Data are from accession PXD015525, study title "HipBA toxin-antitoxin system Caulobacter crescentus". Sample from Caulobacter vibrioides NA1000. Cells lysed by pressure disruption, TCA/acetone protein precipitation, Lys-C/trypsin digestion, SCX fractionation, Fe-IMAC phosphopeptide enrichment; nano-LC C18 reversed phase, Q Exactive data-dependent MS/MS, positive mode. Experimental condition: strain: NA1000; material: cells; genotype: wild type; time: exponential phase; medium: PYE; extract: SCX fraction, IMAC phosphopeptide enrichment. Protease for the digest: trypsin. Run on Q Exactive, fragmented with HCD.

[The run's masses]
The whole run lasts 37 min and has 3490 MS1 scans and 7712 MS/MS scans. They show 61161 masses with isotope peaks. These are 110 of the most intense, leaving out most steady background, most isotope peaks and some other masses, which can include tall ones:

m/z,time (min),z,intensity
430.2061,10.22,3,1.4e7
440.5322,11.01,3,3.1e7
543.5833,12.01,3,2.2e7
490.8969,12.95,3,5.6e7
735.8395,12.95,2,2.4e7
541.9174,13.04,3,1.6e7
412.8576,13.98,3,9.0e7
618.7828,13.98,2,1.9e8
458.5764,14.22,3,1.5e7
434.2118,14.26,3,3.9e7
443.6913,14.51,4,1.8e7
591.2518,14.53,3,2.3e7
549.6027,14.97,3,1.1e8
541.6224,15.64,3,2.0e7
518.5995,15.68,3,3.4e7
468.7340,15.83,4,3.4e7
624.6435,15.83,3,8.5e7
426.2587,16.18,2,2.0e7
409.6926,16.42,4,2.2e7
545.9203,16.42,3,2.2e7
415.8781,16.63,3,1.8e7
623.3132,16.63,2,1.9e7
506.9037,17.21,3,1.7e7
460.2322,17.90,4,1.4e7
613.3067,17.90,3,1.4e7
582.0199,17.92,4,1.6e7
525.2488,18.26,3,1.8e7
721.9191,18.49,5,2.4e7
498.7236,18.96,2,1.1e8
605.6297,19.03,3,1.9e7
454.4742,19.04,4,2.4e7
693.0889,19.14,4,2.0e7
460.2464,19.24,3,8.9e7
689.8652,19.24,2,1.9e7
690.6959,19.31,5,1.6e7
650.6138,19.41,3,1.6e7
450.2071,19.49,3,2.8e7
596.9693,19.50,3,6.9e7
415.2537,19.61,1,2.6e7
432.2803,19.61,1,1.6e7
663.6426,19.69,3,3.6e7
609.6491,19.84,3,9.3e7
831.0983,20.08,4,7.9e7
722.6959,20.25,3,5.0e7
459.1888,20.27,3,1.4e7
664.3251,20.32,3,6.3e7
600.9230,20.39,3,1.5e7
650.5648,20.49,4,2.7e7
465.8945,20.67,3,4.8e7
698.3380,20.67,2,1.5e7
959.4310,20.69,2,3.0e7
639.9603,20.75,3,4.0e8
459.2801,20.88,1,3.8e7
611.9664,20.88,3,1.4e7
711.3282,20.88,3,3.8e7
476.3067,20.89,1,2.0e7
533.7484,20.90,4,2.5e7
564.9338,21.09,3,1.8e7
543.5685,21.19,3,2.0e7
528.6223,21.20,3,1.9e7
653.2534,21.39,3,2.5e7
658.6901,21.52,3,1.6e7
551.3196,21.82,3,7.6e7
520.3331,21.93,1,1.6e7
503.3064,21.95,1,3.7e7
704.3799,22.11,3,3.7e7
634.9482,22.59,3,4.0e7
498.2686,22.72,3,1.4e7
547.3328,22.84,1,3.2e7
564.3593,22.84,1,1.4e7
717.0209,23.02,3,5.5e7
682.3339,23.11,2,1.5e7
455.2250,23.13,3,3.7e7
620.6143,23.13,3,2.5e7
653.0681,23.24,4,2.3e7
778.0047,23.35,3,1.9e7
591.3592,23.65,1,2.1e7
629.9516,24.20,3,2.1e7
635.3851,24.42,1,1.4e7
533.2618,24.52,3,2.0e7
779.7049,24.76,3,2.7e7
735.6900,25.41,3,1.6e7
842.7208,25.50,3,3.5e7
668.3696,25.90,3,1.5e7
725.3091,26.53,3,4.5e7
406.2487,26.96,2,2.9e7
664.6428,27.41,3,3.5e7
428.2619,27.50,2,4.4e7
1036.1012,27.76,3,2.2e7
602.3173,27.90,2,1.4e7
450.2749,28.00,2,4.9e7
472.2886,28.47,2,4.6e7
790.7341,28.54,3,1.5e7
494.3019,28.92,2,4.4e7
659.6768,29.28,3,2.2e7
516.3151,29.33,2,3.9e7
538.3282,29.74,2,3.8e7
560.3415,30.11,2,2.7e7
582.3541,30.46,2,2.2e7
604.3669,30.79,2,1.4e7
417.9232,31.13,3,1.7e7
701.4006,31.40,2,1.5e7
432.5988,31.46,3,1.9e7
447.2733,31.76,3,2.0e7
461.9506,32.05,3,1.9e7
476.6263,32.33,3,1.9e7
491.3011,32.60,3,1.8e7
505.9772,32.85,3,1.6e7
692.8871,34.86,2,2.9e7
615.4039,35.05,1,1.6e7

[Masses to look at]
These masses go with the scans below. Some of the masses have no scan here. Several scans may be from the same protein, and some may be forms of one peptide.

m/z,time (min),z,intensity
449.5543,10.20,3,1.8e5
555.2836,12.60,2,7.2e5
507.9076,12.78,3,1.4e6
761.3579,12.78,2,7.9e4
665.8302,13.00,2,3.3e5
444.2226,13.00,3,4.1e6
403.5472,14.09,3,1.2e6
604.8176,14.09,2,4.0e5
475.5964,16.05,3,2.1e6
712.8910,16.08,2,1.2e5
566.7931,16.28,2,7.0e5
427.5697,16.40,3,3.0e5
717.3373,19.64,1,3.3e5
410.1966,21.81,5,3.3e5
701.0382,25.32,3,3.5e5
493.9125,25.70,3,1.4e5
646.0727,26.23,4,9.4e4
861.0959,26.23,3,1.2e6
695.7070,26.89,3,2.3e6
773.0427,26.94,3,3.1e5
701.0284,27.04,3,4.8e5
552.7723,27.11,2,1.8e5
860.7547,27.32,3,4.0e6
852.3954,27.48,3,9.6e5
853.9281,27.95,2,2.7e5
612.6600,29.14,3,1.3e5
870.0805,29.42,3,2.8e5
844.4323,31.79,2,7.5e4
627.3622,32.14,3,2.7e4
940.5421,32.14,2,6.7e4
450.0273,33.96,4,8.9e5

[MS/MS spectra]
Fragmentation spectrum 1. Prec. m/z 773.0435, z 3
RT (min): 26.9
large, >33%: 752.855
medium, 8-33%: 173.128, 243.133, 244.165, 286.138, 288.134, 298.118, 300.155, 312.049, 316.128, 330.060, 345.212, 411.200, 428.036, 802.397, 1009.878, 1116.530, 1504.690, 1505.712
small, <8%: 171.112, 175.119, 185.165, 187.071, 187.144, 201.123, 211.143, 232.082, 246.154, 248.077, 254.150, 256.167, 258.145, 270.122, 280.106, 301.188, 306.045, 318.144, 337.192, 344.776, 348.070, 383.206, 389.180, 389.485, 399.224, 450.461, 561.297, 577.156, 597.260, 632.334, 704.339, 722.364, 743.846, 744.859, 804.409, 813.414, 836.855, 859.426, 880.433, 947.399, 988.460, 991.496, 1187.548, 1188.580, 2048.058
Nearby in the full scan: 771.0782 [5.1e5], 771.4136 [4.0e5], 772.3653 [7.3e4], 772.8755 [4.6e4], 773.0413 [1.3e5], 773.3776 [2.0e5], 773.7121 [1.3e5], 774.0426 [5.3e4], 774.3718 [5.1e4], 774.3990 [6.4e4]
What it could be:
* EWLEGVVPGYAGAEHYVDTPK (very strong)
Protein: ThiJ/PfpI family (CCNA_02264, A0A0H3C9E3)
Ion assignments: 187.071 -> int EG; 243.133 -> int LE; 244.165 -> y2; 254.150 -> int VPG; 256.167 -> int GVV; 286.138 -> int EGV; 288.134 -> a2; 298.118 -> b2-H2O; 300.155 -> int LEG; 316.128 -> b2; 318.144 -> int PGY; 345.212 -> y3; 389.180 -> int PGYA; 399.224 -> int LEGV; 411.200 -> b3-H2O; 597.260 -> b5-H2O; 704.339 -> y13++; 722.364 -> y6; 743.846 -> y14-H2O++; 752.855 -> y14++; 802.397 -> y15++; 813.414 -> b7; 859.426 -> y7; 880.433 -> y17++; 988.460 -> y8; 1116.530 -> y10; 1187.548 -> y11; 1504.690 -> y14

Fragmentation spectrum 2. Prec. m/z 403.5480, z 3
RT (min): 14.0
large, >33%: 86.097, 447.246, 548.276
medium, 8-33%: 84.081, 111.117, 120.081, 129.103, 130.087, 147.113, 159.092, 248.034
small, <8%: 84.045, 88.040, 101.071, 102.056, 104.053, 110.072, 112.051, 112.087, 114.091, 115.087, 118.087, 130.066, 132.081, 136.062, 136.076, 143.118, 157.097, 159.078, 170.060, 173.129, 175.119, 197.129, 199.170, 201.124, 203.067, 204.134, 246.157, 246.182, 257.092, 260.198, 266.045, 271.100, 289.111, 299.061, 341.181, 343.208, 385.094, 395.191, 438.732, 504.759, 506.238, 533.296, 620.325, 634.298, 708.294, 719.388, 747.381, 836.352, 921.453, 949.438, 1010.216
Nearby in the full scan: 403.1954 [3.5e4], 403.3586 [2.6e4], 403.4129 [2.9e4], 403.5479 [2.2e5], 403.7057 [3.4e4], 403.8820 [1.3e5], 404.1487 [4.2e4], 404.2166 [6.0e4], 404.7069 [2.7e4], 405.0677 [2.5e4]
What it could be:
* ISDYRGEQLK (very strong)
Protein: Organic solvent resistance transport system Ttg2D protein (CCNA_03807, A0A0H3CD94)
Ion assignments: 84.045 -> imm. E-H2O; 84.081 -> imm. K-NH3; 86.097 -> imm. L/I; 88.040 -> imm. D; 101.071 -> imm. Q; 102.056 -> imm. E; 112.087 -> imm. R-NH3; 129.103 -> y1-H2O; 130.087 -> y1-NH3; 136.076 -> imm. Y; 147.113 -> y1; 173.129 -> a2; 201.124 -> b2; 203.067 -> int SD; 260.198 -> y2; 438.732 -> y7-NH3++; 447.246 -> y7++; 504.759 -> y8++; 506.238 -> int YRGE; 548.276 -> y9++; 949.438 -> b8

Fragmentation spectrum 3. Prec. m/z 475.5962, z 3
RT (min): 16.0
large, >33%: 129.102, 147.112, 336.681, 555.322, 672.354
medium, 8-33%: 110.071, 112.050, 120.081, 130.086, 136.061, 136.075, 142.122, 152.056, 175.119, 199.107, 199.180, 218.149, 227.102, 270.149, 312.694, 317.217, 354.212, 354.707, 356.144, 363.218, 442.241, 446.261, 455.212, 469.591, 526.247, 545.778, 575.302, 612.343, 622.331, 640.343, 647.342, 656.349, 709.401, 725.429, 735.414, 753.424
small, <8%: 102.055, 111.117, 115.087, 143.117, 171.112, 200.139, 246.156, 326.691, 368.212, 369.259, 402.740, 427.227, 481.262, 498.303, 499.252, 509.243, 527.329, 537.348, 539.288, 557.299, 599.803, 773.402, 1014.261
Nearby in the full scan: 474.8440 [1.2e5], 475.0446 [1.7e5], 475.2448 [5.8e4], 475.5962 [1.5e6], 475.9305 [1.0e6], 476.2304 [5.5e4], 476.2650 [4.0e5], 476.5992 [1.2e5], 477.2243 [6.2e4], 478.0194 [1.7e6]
What it could be:
* LLRDGPTPEEVAK (very strong)
Protein: M16 family peptidase (CCNA_02661, A0A0H3CB39)
Ion assignments: 102.055 -> imm. E; 129.102 -> y1-H2O; 130.086 -> y1-NH3; 143.117 -> int VA-CO; 147.112 -> y1; 171.112 -> int VA; 199.107 -> int PT; 199.180 -> a2; 200.139 -> y2-H2O; 218.149 -> y2; 227.102 -> int PE; 317.217 -> y3; 326.691 -> b6++; 336.681 -> y6++; 356.144 -> int PEE; 368.212 -> b7-H2O++; 442.241 -> int LRDG; 446.261 -> y4; 455.212 -> int PEEV; 469.591 -> precursor-H2O+++; 481.262 -> b9-H2O++; 498.303 -> b4; 526.247 -> int PEEVA; 527.329 -> a5; 545.778 -> b10-H2O++; 555.322 -> b5; 575.302 -> y5; 599.803 -> y11++; 647.342 -> y12-H2O++; 656.349 -> y12++; 672.354 -> y6; 725.429 -> a7; 735.414 -> b7-H2O; 753.424 -> b7; 773.402 -> y7

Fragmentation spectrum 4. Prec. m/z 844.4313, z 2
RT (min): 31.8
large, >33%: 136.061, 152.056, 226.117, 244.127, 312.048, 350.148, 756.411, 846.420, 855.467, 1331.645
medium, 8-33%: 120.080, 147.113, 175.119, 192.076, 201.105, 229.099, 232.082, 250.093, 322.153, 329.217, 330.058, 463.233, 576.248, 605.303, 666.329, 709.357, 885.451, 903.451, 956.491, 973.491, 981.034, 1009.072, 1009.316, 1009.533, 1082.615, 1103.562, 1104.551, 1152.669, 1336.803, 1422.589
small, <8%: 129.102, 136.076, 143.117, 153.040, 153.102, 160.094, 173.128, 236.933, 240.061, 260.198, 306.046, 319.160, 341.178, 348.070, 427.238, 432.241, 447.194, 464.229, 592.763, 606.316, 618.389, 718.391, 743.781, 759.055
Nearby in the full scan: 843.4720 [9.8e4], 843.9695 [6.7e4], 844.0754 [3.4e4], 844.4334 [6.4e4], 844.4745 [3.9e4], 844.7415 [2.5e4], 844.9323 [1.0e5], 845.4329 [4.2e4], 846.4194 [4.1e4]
What it could be:
* VSGLPMFAEPGQLWR (very strong)
Protein: Beta-lactamase family protein (CCNA_01638, A0A0H3C8K6)
Ion assignments: 120.080 -> imm. F; 175.119 -> y1; 226.117 -> b3-H2O; 244.127 -> b3; 576.248 -> int PMFAE; 666.329 -> y11++; 756.411 -> y6; 885.451 -> y7; 956.491 -> y8; 1103.562 -> y9; 1331.645 -> y11
Likely co-fragmented peptide: YWLAALIPGQNQAIK [z=2] - 147.113 -> y1; 260.198 -> y2; 350.148 -> b2; 463.233 -> b3; 605.303 -> b5; 718.391 -> b6; 855.467 -> y8; 1152.669 -> y11

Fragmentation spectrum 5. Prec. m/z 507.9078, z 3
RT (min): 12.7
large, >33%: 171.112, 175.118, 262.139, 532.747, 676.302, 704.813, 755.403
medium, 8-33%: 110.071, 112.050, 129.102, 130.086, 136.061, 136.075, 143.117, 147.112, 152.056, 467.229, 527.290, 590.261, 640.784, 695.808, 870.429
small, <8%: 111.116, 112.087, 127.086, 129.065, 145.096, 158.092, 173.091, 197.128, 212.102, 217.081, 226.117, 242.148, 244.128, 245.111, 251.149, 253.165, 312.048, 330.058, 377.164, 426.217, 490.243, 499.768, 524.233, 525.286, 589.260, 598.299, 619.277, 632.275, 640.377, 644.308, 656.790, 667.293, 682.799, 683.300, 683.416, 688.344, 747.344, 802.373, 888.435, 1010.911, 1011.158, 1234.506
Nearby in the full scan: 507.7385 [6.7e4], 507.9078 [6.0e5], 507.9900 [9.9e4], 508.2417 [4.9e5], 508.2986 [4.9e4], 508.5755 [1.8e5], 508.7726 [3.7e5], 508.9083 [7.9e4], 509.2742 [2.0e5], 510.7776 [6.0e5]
What it could be:
* LGATDMNGTTNRDR (very strong)
Protein: M16 family peptidase (CCNA_02661, A0A0H3CB39)
Ion assignments: 112.087 -> imm. R-NH3; 129.065 -> int GA; 143.117 -> a2; 145.096 -> int AT-CO; 158.092 -> y1-NH3; 171.112 -> b2; 173.091 -> int AT; 175.118 -> y1; 217.081 -> int TD; 242.148 -> b3; 467.229 -> y8++; 524.233 -> y9-NH3++; 532.747 -> y9++; 589.260 -> b6; 590.261 -> y10++; 632.275 -> y11-NH3++; 640.784 -> y11++; 644.308 -> y5-NH3; 667.293 -> y12-H2O++; 676.302 -> y12++; 695.808 -> y13-H2O++; 704.813 -> y13++; 802.373 -> y7-NH3

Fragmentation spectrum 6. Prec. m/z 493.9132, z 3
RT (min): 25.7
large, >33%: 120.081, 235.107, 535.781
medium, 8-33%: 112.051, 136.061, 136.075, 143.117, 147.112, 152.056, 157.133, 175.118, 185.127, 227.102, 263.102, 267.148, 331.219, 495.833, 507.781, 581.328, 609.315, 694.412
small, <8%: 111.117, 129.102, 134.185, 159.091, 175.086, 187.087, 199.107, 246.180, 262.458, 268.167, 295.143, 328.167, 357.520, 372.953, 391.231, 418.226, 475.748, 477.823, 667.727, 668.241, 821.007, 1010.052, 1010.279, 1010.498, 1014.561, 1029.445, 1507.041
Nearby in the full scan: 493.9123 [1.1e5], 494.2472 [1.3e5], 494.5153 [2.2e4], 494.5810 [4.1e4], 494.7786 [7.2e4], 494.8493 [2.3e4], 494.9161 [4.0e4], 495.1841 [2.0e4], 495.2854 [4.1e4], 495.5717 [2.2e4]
What it could be:
* DFFPEIAEAERR (strong)
Protein: NlpC/P60 family protein (CCNA_03031, A0A0H3CC60)
Ion assignments: 120.081 -> imm. F; 157.133 -> int IA-CO; 175.118 -> y1; 185.127 -> int IA; 199.107 -> int PE-CO; 227.102 -> int PE; 235.107 -> a2; 263.102 -> b2; 267.148 -> int FF-CO; 295.143 -> int FF; 331.219 -> y2; 535.781 -> y9++; 609.315 -> y10++

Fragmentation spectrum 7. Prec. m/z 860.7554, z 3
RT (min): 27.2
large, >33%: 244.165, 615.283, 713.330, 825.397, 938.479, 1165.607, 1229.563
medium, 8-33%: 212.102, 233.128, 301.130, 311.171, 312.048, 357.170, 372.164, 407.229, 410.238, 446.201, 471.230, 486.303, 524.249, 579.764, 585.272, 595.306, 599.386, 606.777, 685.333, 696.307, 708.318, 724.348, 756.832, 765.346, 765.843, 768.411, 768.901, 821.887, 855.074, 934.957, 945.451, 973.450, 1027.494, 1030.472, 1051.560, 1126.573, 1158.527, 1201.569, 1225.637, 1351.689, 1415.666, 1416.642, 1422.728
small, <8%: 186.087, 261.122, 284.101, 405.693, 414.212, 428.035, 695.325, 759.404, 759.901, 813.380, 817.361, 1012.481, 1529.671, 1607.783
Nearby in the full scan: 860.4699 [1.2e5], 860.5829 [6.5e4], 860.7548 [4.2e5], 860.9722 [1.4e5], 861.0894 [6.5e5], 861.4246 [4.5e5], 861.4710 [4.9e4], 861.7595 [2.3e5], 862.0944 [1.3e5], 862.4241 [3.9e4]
What it could be:
* RQGENQPYGQAWNIITESTYPK (very strong)
Protein: M16 family peptidase (CCNA_02661, A0A0H3CB39)
Ion assignments: 186.087 -> int QG; 233.128 -> int PY-CO; 244.165 -> y2; 261.122 -> int PY; 301.130 -> int WN; 357.170 -> b6++; 372.164 -> int AWN; 405.693 -> b7++; 407.229 -> y3; 414.212 -> int WNI; 446.201 -> int QPYG; 471.230 -> b4; 579.764 -> b10++; 585.272 -> b5; 595.306 -> y5; 606.777 -> b11-NH3++; 615.283 -> b11++; 685.333 -> a6; 695.325 -> b6-H2O; 696.307 -> b6-NH3; 708.318 -> b12++; 713.330 -> b6; 724.348 -> y6; 756.832 -> b13-NH3++; 765.346 -> b13++; 765.843 -> b13++ M+1; 813.380 -> b14-NH3++; 821.887 -> b14++; 825.397 -> y7; 855.074 -> precursor-NH3+++; 938.479 -> y8; 945.451 -> a8; 973.450 -> b8; 1030.472 -> b9; 1051.560 -> y9; 1158.527 -> b10; 1165.607 -> y10; 1201.569 -> a11; 1229.563 -> b11; 1351.689 -> y11; 1422.728 -> y12; 1529.671 -> b13; 1607.783 -> y14

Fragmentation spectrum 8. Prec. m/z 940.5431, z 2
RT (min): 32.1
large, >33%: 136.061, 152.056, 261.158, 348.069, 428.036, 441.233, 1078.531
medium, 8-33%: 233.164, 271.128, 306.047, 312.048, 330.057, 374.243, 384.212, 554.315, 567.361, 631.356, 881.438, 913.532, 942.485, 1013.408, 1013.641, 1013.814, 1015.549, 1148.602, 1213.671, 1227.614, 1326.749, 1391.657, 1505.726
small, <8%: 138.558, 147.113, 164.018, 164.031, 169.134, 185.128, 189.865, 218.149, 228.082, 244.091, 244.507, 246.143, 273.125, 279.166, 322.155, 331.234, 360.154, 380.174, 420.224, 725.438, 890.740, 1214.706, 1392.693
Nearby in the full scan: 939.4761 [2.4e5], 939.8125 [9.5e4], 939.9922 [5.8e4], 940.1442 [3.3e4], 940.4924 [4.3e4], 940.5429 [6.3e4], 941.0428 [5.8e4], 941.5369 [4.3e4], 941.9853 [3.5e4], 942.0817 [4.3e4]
What it could be:
* [+27.9949]-ELLGIIGDKPITAAELAK (strong)
Protein: M16 family peptidase (CCNA_02661, A0A0H3CB39)
Ion assignments: 147.113 -> y1; 218.149 -> y2; 271.128 -> b2; 331.234 -> y3; 384.212 -> b3; 441.233 -> b4; 554.315 -> b5; 631.356 -> b12-NH3++; 913.532 -> y9; 1213.671 -> y12; 1326.749 -> y13

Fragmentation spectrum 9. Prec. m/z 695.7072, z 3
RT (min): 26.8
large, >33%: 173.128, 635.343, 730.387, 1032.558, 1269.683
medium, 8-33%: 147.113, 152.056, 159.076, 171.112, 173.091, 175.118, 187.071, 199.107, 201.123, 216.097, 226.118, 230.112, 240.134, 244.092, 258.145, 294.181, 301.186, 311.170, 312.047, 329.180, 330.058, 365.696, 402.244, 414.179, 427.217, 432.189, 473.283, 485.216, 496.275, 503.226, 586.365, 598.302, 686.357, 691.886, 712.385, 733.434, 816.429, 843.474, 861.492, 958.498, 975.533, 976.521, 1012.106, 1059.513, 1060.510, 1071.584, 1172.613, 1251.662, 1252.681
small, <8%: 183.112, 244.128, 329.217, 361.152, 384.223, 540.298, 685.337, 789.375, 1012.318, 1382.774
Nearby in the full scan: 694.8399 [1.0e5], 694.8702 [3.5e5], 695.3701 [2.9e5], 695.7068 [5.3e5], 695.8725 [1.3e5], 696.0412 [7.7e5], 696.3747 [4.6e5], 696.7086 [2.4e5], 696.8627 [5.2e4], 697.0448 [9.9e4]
What it could be:
* VTGAMATALPTIDIPHTTFK (very strong)
Protein: M16 family peptidase (CCNA_02661, A0A0H3CB39)
Ion assignments: 147.113 -> y1; 159.076 -> int TG; 171.112 -> int PT-CO; 173.091 -> int AT; 173.128 -> a2; 183.112 -> b2-H2O; 199.107 -> int PT; 201.123 -> b2; 226.118 -> int ATA-H2O; 230.112 -> int TGA; 240.134 -> b3-H2O; 244.128 -> int ATA; 258.145 -> b3; 294.181 -> y2; 301.186 -> a4; 311.170 -> b4-H2O; 329.180 -> b4; 361.152 -> int TGAM; 365.696 -> y6++; 427.217 -> int PTID; 496.275 -> y4; 540.298 -> int PTIDI; 635.343 -> y11++; 685.337 -> b8-H2O; 691.886 -> y12++; 712.385 -> y6-H2O; 730.387 -> y6; 816.429 -> b9; 843.474 -> y7; 958.498 -> y8; 1071.584 -> y9; 1251.662 -> y11-H2O; 1269.683 -> y11; 1382.774 -> y12
Likely co-fragmented peptide: GEGLGNQFLANIR [z=2] - 175.118 -> y1; 187.071 -> b2; 244.092 -> b3; 402.244 -> y3; 473.283 -> y4; 586.365 -> y5; 733.434 -> y6; 861.492 -> y7; 975.533 -> y8; 1032.558 -> y9

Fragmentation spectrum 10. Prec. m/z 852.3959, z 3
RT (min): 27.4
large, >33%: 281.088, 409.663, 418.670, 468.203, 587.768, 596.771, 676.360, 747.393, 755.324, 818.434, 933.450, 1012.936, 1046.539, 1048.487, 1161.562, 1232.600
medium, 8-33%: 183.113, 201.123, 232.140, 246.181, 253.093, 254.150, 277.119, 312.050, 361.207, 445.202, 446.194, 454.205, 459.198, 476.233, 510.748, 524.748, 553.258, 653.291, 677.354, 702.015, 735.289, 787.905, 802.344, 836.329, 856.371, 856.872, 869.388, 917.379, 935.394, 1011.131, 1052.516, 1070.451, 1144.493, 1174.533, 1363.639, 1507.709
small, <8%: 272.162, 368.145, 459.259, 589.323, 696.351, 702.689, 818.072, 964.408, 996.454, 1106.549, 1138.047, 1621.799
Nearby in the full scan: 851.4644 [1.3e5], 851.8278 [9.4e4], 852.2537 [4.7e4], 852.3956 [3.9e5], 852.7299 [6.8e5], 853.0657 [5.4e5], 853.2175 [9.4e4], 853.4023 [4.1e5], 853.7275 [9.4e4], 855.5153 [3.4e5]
What it could be:
* [+27.9949]-DHPYGHTVIGSMADLDAASLDDVK (moderate)
Protein: M16 family peptidase (CCNA_02661, A0A0H3CB39), if the peptide is right
Ion assignments: 183.113 -> int TV-H2O; 201.123 -> int TV; 246.181 -> y2; 253.093 -> a2; 254.150 -> int ASL-H2O; 272.162 -> int ASL; 281.088 -> b2; 361.207 -> y3; 368.145 -> b6++; 409.663 -> b7-H2O++; 418.670 -> b7++; 459.198 -> b8-H2O++; 468.203 -> b8++; 476.233 -> y4; 524.748 -> b9++; 553.258 -> b10++; 587.768 -> b11-H2O++; 589.323 -> y5; 596.771 -> b11++; 653.291 -> b12-H2O++; 676.360 -> y6; 735.289 -> b6; 747.393 -> y7; 755.324 -> b14++; 818.434 -> y8; 836.329 -> b7; 869.388 -> b16++; 917.379 -> b8-H2O; 933.450 -> y9; 935.394 -> b8; 1046.539 -> y10; 1048.487 -> b9; 1138.047 -> y22++; 1161.562 -> y11; 1174.533 -> b11-H2O; 1232.600 -> y12; 1363.639 -> y13; 1507.709 -> y15

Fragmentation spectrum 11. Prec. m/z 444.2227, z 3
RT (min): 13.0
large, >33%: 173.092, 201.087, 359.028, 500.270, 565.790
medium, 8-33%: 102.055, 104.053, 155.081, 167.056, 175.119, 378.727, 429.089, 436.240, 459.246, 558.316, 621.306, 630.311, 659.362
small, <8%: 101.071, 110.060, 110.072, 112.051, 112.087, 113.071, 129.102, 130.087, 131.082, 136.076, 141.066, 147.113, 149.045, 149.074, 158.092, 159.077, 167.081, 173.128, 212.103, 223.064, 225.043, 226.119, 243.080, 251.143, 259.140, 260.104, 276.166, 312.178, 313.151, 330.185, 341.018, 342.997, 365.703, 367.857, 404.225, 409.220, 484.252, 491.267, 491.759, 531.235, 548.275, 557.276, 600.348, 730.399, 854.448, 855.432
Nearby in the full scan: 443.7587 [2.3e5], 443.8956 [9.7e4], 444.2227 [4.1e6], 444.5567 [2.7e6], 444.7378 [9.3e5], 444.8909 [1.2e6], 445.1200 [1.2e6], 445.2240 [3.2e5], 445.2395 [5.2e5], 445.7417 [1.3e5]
What it could be:
* AEMQDRVPQTR (very strong)
Protein: M16 family peptidase (CCNA_02661, A0A0H3CB39)
Ion assignments: 101.071 -> imm. Q; 102.055 -> imm. E; 104.053 -> imm. M; 112.087 -> imm. R-NH3; 158.092 -> y1-NH3; 173.092 -> a2; 175.119 -> y1; 201.087 -> b2; 226.119 -> int PQ; 251.143 -> y4++; 259.140 -> y2-NH3; 260.104 -> int MQ; 276.166 -> y2; 378.727 -> y6++; 404.225 -> y3; 436.240 -> y7++; 484.252 -> y4-NH3; 491.267 -> y8-H2O++; 491.759 -> y8-NH3++; 500.270 -> y8++; 531.235 -> int MQDR; 557.276 -> y9-NH3++; 565.790 -> y9++; 600.348 -> y5; 621.306 -> y10-H2O++; 630.311 -> y10++; 854.448 -> y7-NH3
Likely co-fragmented peptide: ASATVFHR [z=2] - 159.077 -> b2; 312.178 -> y2; 459.246 -> y3; 558.316 -> y4; 659.362 -> y5; 730.399 -> y6

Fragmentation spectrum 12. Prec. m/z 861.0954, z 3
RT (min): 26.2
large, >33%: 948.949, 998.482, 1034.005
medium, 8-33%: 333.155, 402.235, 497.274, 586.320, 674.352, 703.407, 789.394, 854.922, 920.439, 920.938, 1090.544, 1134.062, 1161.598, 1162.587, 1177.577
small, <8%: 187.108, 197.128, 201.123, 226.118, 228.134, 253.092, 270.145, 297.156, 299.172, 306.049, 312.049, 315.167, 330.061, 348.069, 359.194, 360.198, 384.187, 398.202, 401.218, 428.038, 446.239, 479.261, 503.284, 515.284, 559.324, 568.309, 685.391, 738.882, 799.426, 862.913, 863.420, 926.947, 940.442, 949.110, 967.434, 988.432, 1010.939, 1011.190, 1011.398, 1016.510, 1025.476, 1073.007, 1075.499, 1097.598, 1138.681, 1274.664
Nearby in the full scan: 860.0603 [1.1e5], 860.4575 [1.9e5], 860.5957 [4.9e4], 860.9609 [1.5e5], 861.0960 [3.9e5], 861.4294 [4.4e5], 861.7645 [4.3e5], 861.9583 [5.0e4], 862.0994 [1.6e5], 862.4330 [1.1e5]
What it could be:
* AGVSSLAVGMMTEGTTNRDNLTLSR (very strong)
Protein: M16 family peptidase (CCNA_02661, A0A0H3CB39)
Ion assignments: 187.108 -> int VS; 201.123 -> int SL; 228.134 -> b3; 297.156 -> b4-H2O; 315.167 -> b4; 359.194 -> int SSLA; 384.187 -> b5-H2O; 479.261 -> y8-NH3++; 497.274 -> b6-H2O; 515.284 -> b6; 568.309 -> b7-H2O; 586.320 -> b7; 674.352 -> y12++; 685.391 -> b8; 703.407 -> y6; 738.882 -> y13++; 789.394 -> y14++; 854.922 -> y15++; 920.439 -> y16++; 920.938 -> y16++ M+1; 940.442 -> y17-NH3++; 948.949 -> y17++; 998.482 -> y18++; 1034.005 -> y19++; 1090.544 -> y20++; 1134.062 -> y21++; 1177.577 -> y22++

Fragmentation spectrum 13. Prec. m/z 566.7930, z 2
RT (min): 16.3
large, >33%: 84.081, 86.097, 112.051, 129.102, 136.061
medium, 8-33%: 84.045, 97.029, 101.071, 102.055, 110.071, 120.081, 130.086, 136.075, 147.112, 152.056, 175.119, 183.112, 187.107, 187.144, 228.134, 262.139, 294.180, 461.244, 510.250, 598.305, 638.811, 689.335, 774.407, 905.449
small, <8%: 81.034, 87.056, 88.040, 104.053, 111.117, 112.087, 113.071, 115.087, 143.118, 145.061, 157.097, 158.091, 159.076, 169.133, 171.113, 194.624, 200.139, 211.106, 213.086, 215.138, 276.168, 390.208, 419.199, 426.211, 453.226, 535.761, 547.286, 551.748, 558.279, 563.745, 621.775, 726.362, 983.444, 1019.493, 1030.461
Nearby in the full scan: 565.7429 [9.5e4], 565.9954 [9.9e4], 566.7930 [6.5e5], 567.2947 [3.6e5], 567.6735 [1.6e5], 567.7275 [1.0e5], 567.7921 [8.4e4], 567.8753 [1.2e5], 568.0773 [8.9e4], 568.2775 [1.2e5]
What it could be:
* LNMNLREDK (very strong)
Protein: M16 family peptidase (CCNA_02661, A0A0H3CB39)
Ion assignments: 84.045 -> imm. E-H2O; 84.081 -> imm. K-NH3; 86.097 -> imm. L/I; 87.056 -> imm. N; 88.040 -> imm. D; 102.055 -> imm. E; 104.053 -> imm. M; 112.087 -> imm. R-NH3; 129.102 -> y1-H2O; 130.086 -> y1-NH3; 147.112 -> y1; 200.139 -> a2; 211.106 -> b2-NH3; 228.134 -> b2; 262.139 -> y2; 453.226 -> y7++; 510.250 -> y8++; 547.286 -> y4; 558.279 -> precursor-NH3++; 774.407 -> y6; 905.449 -> y7; 1019.493 -> y8

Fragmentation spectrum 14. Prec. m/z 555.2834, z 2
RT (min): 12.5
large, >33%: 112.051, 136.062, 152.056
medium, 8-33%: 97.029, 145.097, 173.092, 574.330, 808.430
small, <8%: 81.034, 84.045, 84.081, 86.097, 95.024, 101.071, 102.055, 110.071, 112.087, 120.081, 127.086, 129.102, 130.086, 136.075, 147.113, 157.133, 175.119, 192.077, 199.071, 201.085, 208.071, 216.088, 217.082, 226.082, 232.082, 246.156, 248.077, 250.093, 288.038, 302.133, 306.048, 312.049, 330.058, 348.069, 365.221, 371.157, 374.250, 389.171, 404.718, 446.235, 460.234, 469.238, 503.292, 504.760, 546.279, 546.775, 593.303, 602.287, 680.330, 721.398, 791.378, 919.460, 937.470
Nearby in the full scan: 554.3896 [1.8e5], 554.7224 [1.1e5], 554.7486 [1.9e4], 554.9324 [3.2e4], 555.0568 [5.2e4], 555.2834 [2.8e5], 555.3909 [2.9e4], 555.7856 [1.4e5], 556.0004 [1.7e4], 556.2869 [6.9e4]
What it could be:
* TAESFAEARK (very strong)
Protein: M16 family peptidase (CCNA_02661, A0A0H3CB39)
Ion assignments: 84.045 -> imm. E-H2O; 84.081 -> imm. K-NH3; 102.055 -> imm. E; 112.087 -> imm. R-NH3; 120.081 -> imm. F; 129.102 -> y1-H2O; 130.086 -> y1-NH3; 145.097 -> a2; 147.113 -> y1; 173.092 -> b2; 302.133 -> b3; 371.157 -> b4-H2O; 374.250 -> y3; 404.718 -> y7++; 460.234 -> y8-H2O++; 469.238 -> y8++; 503.292 -> y4; 504.760 -> y9++; 546.279 -> precursor-H2O++; 546.775 -> precursor-H2O++ M+1; 574.330 -> y5; 721.398 -> y6; 808.430 -> y7; 919.460 -> y8-H2O; 937.470 -> y8

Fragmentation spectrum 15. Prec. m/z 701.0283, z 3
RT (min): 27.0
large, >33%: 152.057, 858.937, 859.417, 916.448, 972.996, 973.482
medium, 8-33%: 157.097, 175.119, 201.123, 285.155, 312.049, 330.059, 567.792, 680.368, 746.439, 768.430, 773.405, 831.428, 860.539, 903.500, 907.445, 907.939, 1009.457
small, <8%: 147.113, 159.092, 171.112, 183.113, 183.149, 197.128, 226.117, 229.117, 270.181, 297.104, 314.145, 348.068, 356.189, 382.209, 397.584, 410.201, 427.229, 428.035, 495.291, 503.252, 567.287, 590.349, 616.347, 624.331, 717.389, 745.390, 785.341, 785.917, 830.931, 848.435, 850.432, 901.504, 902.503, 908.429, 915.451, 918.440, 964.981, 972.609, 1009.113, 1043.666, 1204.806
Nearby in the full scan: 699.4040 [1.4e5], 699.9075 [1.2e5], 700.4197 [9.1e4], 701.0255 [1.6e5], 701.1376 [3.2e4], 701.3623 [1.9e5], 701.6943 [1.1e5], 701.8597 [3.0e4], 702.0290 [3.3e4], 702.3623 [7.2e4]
What it could be:
* GVLDGNGELIREMTIEQAR (very strong)
Protein: Acetylglutamate kinase (argB, B8GYF5)
Ion assignments: 157.097 -> b2; 175.119 -> y1; 201.123 -> int LD-CO; 229.117 -> int LD; 270.181 -> b3; 503.252 -> y4; 567.287 -> y9++; 567.792 -> y9++ M+1; 616.347 -> y5; 680.368 -> y11++; 717.389 -> y6; 773.405 -> y13++; 848.435 -> y7; 850.432 -> y15-NH3++; 858.937 -> y15++; 907.445 -> y16-H2O++; 907.939 -> y16-NH3++; 916.448 -> y16++; 972.996 -> y17++

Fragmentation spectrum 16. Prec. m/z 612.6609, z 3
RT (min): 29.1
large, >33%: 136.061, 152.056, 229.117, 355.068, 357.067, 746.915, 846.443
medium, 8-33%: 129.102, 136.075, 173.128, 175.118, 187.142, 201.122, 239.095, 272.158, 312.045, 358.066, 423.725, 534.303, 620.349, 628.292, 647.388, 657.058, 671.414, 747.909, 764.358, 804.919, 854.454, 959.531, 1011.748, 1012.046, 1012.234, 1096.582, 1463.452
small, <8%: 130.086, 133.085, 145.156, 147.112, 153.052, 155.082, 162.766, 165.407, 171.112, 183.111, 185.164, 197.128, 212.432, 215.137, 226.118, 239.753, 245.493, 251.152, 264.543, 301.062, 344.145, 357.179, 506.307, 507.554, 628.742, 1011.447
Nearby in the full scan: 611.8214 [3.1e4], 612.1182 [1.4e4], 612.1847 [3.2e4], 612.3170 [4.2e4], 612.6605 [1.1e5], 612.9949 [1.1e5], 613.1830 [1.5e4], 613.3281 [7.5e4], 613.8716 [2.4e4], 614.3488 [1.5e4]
What it could be:
* LDDPVSLHIPEFANLR (strong)
Protein: Beta-lactamase family protein (CCNA_01638, A0A0H3C8K6)
Ion assignments: 175.118 -> y1; 201.122 -> a2; 229.117 -> b2; 344.145 -> b3; 423.725 -> y7++; 534.303 -> int PVSLH; 620.349 -> y5; 647.388 -> int PVSLHI; 746.915 -> y13++; 846.443 -> y7; 959.531 -> y8; 1096.582 -> y9

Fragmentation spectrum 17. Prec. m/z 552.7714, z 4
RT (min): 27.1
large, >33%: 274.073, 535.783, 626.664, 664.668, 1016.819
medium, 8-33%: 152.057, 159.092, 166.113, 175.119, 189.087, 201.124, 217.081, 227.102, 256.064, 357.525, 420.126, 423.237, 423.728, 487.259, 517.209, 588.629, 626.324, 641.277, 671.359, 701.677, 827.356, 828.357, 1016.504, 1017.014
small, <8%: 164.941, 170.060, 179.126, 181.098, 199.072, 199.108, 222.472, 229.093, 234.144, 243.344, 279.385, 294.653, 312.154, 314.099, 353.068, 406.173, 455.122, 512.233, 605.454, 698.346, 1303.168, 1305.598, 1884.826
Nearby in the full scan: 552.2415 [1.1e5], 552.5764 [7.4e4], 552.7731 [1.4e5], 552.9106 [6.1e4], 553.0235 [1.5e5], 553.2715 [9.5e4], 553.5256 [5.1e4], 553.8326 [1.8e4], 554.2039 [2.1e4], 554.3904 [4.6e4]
What it could be:
* DTDLQRDFFPEIAEAERR (strong)
Protein: NlpC/P60 family protein (CCNA_03031, A0A0H3CC60)
Ion assignments: 166.113 -> y2++; 175.119 -> y1; 189.087 -> a2; 199.072 -> b2-H2O; 199.108 -> int PE-CO; 217.081 -> b2; 227.102 -> int PE; 314.099 -> b3-H2O; 357.525 -> y9+++; 487.259 -> y8++; 535.783 -> y9++; 588.629 -> y14+++; 626.324 -> y15+++; 626.664 -> y15+++ M+1; 664.668 -> y16+++; 698.346 -> y17+++; 827.356 -> b7-NH3

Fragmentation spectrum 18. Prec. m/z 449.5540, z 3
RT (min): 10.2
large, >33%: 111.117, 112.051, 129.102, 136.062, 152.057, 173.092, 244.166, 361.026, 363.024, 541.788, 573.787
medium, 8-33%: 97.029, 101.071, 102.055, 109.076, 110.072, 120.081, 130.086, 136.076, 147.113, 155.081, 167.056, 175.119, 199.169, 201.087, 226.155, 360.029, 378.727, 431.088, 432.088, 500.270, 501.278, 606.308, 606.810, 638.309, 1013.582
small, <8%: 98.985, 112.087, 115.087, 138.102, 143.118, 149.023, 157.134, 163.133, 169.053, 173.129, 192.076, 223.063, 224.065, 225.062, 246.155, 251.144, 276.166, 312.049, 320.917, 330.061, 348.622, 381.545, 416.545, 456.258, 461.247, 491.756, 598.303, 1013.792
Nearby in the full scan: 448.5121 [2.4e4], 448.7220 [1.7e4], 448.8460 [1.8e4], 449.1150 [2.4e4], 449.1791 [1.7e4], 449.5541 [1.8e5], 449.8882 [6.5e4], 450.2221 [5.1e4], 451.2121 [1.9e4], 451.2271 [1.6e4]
Relative to scan 11, the neutral mass is about 15.99 Da heavier. The peaks in common include scan 11's b2, y1, y2, y4++, y6++ and y8++. Moved by the same mass, divided by the ion's charge: that scan's y9++ to 573.787, y10++ to 638.309.
What it could be:
* AEM[+15.9949]QDRVPQTR (very strong)
Protein: M16 family peptidase (CCNA_02661, A0A0H3CB39)
Ion assignments: 101.071 -> imm. Q; 102.055 -> imm. E; 112.087 -> imm. R-NH3; 173.092 -> a2; 175.119 -> y1; 201.087 -> b2; 251.144 -> y4++; 276.166 -> y2; 378.727 -> y6++; 491.756 -> y8-NH3++; 500.270 -> y8++; 501.278 -> y4; 541.788 -> y9-CH4SO++; 573.787 -> y9++; 606.308 -> y10-CH4SO++; 606.810 -> y10-CH4SO++ M+1; 638.309 -> y10++

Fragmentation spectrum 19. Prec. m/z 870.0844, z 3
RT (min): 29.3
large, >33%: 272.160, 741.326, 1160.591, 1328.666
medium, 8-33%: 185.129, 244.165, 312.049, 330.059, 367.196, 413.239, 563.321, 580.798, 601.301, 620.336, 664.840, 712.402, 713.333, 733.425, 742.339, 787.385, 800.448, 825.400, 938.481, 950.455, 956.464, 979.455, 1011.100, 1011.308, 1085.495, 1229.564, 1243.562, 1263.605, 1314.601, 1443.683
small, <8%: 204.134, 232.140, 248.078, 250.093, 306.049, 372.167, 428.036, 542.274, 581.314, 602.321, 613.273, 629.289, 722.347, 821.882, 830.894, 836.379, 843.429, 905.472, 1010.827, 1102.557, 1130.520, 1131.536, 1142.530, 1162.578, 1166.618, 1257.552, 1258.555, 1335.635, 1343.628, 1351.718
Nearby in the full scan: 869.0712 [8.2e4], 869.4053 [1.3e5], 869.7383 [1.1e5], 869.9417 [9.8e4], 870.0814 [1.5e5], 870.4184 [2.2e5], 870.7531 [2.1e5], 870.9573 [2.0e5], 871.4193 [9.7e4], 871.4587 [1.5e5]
What it could be:
* [+27.9949]-RQGENQPYGQAWNIITESTYPK (very weak)
Protein: M16 family peptidase (CCNA_02661, A0A0H3CB39), if the peptide is right
Ion assignments: 244.165 -> y2; 613.273 -> b5; 629.289 -> b11++; 713.333 -> a6; 741.326 -> b6; 825.400 -> y7; 938.481 -> y8; 1229.564 -> a11; 1257.552 -> b11; 1258.555 -> b11 M+1

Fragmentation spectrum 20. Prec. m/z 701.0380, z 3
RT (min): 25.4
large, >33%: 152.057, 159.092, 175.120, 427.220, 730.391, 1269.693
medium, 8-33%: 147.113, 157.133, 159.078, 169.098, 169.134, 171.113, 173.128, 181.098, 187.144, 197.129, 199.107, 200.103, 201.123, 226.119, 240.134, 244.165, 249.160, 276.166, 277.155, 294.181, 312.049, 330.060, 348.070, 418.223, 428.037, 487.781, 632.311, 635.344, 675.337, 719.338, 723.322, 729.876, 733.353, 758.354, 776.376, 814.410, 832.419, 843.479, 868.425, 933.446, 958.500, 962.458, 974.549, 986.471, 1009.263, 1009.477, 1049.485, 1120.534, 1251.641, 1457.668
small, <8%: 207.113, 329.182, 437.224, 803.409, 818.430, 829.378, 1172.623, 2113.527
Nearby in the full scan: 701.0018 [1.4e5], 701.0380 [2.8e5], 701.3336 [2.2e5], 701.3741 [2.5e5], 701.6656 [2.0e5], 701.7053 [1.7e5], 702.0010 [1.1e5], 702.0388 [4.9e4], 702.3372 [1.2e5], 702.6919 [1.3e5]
Compared with scan 9, this peptide measures about 15.99 Da heavier. The peaks in common include scan 9's b4, y1, y2, y6, y7, y8, y11 and y11++. Moved by the same mass: that scan's b9 to 832.419.
What it could be:
* VTGAM[+15.9949]ATALPTIDIPHTTFK (very strong)
Protein: M16 family peptidase (CCNA_02661, A0A0H3CB39)
Ion assignments: 147.113 -> y1; 173.128 -> a2; 201.123 -> b2; 240.134 -> b3-H2O; 277.155 -> y2-NH3; 294.181 -> y2; 329.182 -> b4; 427.220 -> int PTID; 635.344 -> y11++; 719.338 -> b8; 730.391 -> y6; 803.409 -> b16++; 814.410 -> b9-H2O; 832.419 -> b9; 843.479 -> y7; 958.500 -> y8; 1172.623 -> y10; 1269.693 -> y11

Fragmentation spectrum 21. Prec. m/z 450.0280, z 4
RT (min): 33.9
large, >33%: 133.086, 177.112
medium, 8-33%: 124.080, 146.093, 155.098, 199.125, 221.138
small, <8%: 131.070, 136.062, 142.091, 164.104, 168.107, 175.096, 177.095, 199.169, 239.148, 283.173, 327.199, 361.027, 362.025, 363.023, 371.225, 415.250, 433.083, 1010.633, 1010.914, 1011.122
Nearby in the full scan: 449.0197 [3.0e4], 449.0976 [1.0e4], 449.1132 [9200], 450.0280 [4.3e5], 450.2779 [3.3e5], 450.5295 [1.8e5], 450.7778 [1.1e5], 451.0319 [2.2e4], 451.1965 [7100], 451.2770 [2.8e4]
What it could be: unknown

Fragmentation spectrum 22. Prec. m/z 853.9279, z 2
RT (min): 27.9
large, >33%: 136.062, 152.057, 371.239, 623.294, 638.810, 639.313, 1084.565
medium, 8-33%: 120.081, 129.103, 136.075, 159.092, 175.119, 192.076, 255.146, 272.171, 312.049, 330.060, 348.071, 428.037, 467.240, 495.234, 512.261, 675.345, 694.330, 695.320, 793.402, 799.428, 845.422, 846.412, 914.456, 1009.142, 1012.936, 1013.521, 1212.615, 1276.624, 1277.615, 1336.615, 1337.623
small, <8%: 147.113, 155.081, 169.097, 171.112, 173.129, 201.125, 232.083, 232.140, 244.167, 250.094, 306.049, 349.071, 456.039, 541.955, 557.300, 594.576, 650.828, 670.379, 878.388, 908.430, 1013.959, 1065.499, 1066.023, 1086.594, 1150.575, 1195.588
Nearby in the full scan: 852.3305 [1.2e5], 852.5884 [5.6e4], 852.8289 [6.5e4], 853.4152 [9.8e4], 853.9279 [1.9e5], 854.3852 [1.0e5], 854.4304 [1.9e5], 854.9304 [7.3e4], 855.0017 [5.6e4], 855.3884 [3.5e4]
What it could be:
* [-17.0265]-QVFHQAVDELADVPR (very strong)
Protein: Organic solvent resistance transport system Ttg2D protein (CCNA_03807, A0A0H3CD94)
Ion assignments: 120.081 -> imm. F; 171.112 -> int AV; 175.119 -> y1; 255.146 -> y2-NH3; 272.171 -> y2; 371.239 -> y3; 467.240 -> a4; 495.234 -> b4; 512.261 -> int VFHQ; 557.300 -> y5; 623.294 -> b5; 670.379 -> y6; 675.345 -> y12++; 694.330 -> b6; 793.402 -> b7; 799.428 -> y7; 845.422 -> precursor-NH3++; 908.430 -> b8; 914.456 -> y8; 1013.521 -> y9; 1084.565 -> y10; 1195.588 -> y11-NH3; 1212.615 -> y11; 1336.615 -> b12; 1337.623 -> b12 M+1

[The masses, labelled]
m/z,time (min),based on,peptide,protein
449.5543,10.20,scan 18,AEM[+15.9949]QDRVPQTR,M16 family peptidase (A0A0H3CB39)
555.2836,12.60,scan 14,TAESFAEARK,M16 family peptidase (A0A0H3CB39)
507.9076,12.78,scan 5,LGATDMNGTTNRDR,M16 family peptidase (A0A0H3CB39)
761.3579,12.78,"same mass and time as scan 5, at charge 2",LGATDMNGTTNRDR,M16 family peptidase (A0A0H3CB39)
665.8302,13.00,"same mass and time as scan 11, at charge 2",AEMQDRVPQTR,M16 family peptidase (A0A0H3CB39)
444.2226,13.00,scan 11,AEMQDRVPQTR,M16 family peptidase (A0A0H3CB39)
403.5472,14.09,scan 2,ISDYRGEQLK,Organic solvent resistance transport system Ttg2D protein (A0A0H3CD94)
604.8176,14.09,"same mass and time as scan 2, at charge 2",ISDYRGEQLK,Organic solvent resistance transport system Ttg2D protein (A0A0H3CD94)
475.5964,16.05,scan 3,LLRDGPTPEEVAK,M16 family peptidase (A0A0H3CB39)
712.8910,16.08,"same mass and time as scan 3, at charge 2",LLRDGPTPEEVAK,M16 family peptidase (A0A0H3CB39)
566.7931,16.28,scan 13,LNMNLREDK,M16 family peptidase (A0A0H3CB39)
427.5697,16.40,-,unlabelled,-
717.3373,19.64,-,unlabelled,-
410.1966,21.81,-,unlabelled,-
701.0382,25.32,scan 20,VTGAM[+15.9949]ATALPTIDIPHTTFK,M16 family peptidase (A0A0H3CB39)
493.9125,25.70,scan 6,DFFPEIAEAERR,NlpC/P60 family protein (A0A0H3CC60)
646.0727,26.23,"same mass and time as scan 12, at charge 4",AGVSSLAVGMMTEGTTNRDNLTLSR,M16 family peptidase (A0A0H3CB39)
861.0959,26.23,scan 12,AGVSSLAVGMMTEGTTNRDNLTLSR,M16 family peptidase (A0A0H3CB39)
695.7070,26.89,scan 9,VTGAMATALPTIDIPHTTFK,M16 family peptidase (A0A0H3CB39)
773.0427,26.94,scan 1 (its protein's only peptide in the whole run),EWLEGVVPGYAGAEHYVDTPK,ThiJ/PfpI family (A0A0H3C9E3) (rests on one peptide)
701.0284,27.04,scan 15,GVLDGNGELIREMTIEQAR,argB
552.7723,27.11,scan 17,DTDLQRDFFPEIAEAERR,NlpC/P60 family protein (A0A0H3CC60)
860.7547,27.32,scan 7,RQGENQPYGQAWNIITESTYPK,M16 family peptidase (A0A0H3CB39)
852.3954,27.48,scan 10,[+27.9949]-DHPYGHTVIGSMADLDAASLDDVK (uncertain),"M16 family peptidase (A0A0H3CB39), if the peptide is right"
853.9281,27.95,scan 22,[-17.0265]-QVFHQAVDELADVPR,Organic solvent resistance transport system Ttg2D protein (A0A0H3CD94)
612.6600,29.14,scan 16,LDDPVSLHIPEFANLR,Beta-lactamase family protein (A0A0H3C8K6)
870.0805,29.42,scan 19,[+27.9949]-RQGENQPYGQAWNIITESTYPK (only a guess),"M16 family peptidase (A0A0H3CB39), if the peptide is right"
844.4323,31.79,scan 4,VSGLPMFAEPGQLWR,Beta-lactamase family protein (A0A0H3C8K6)
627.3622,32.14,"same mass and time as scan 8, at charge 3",[+27.9949]-ELLGIIGDKPITAAELAK,M16 family peptidase (A0A0H3CB39)
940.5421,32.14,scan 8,[+27.9949]-ELLGIIGDKPITAAELAK,M16 family peptidase (A0A0H3CB39)
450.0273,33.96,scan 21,unlabelled,-

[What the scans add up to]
- Scans 2 and 22: 2 peptides of Organic solvent resistance transport system Ttg2D protein (CCNA_03807, A0A0H3CD94). These scans cover residues 74-88 and 125-134 of its 220 residues.
- Scans 3, 5, 7, 8, 9, 11, 12, 13, 14, 18 and 20: 9 peptides of M16 family peptidase (CCNA_02661, A0A0H3CB39). These scans cover residues 46-65, 129-142, 189-210, 292-302, 388-400, 543-567, 773-781 and 811-838 of its 935 residues. Scans 10 and 19 may belong here too.
- Scans 4 and 16: 2 peptides of Beta-lactamase family protein (CCNA_01638, A0A0H3C8K6). These scans cover residues 122-137 and 203-217 of its 462 residues.
- Scans 6 and 17: 2 peptides of NlpC/P60 family protein (CCNA_03031, A0A0H3CC60). These scans cover residues 206-223 of its 279 residues.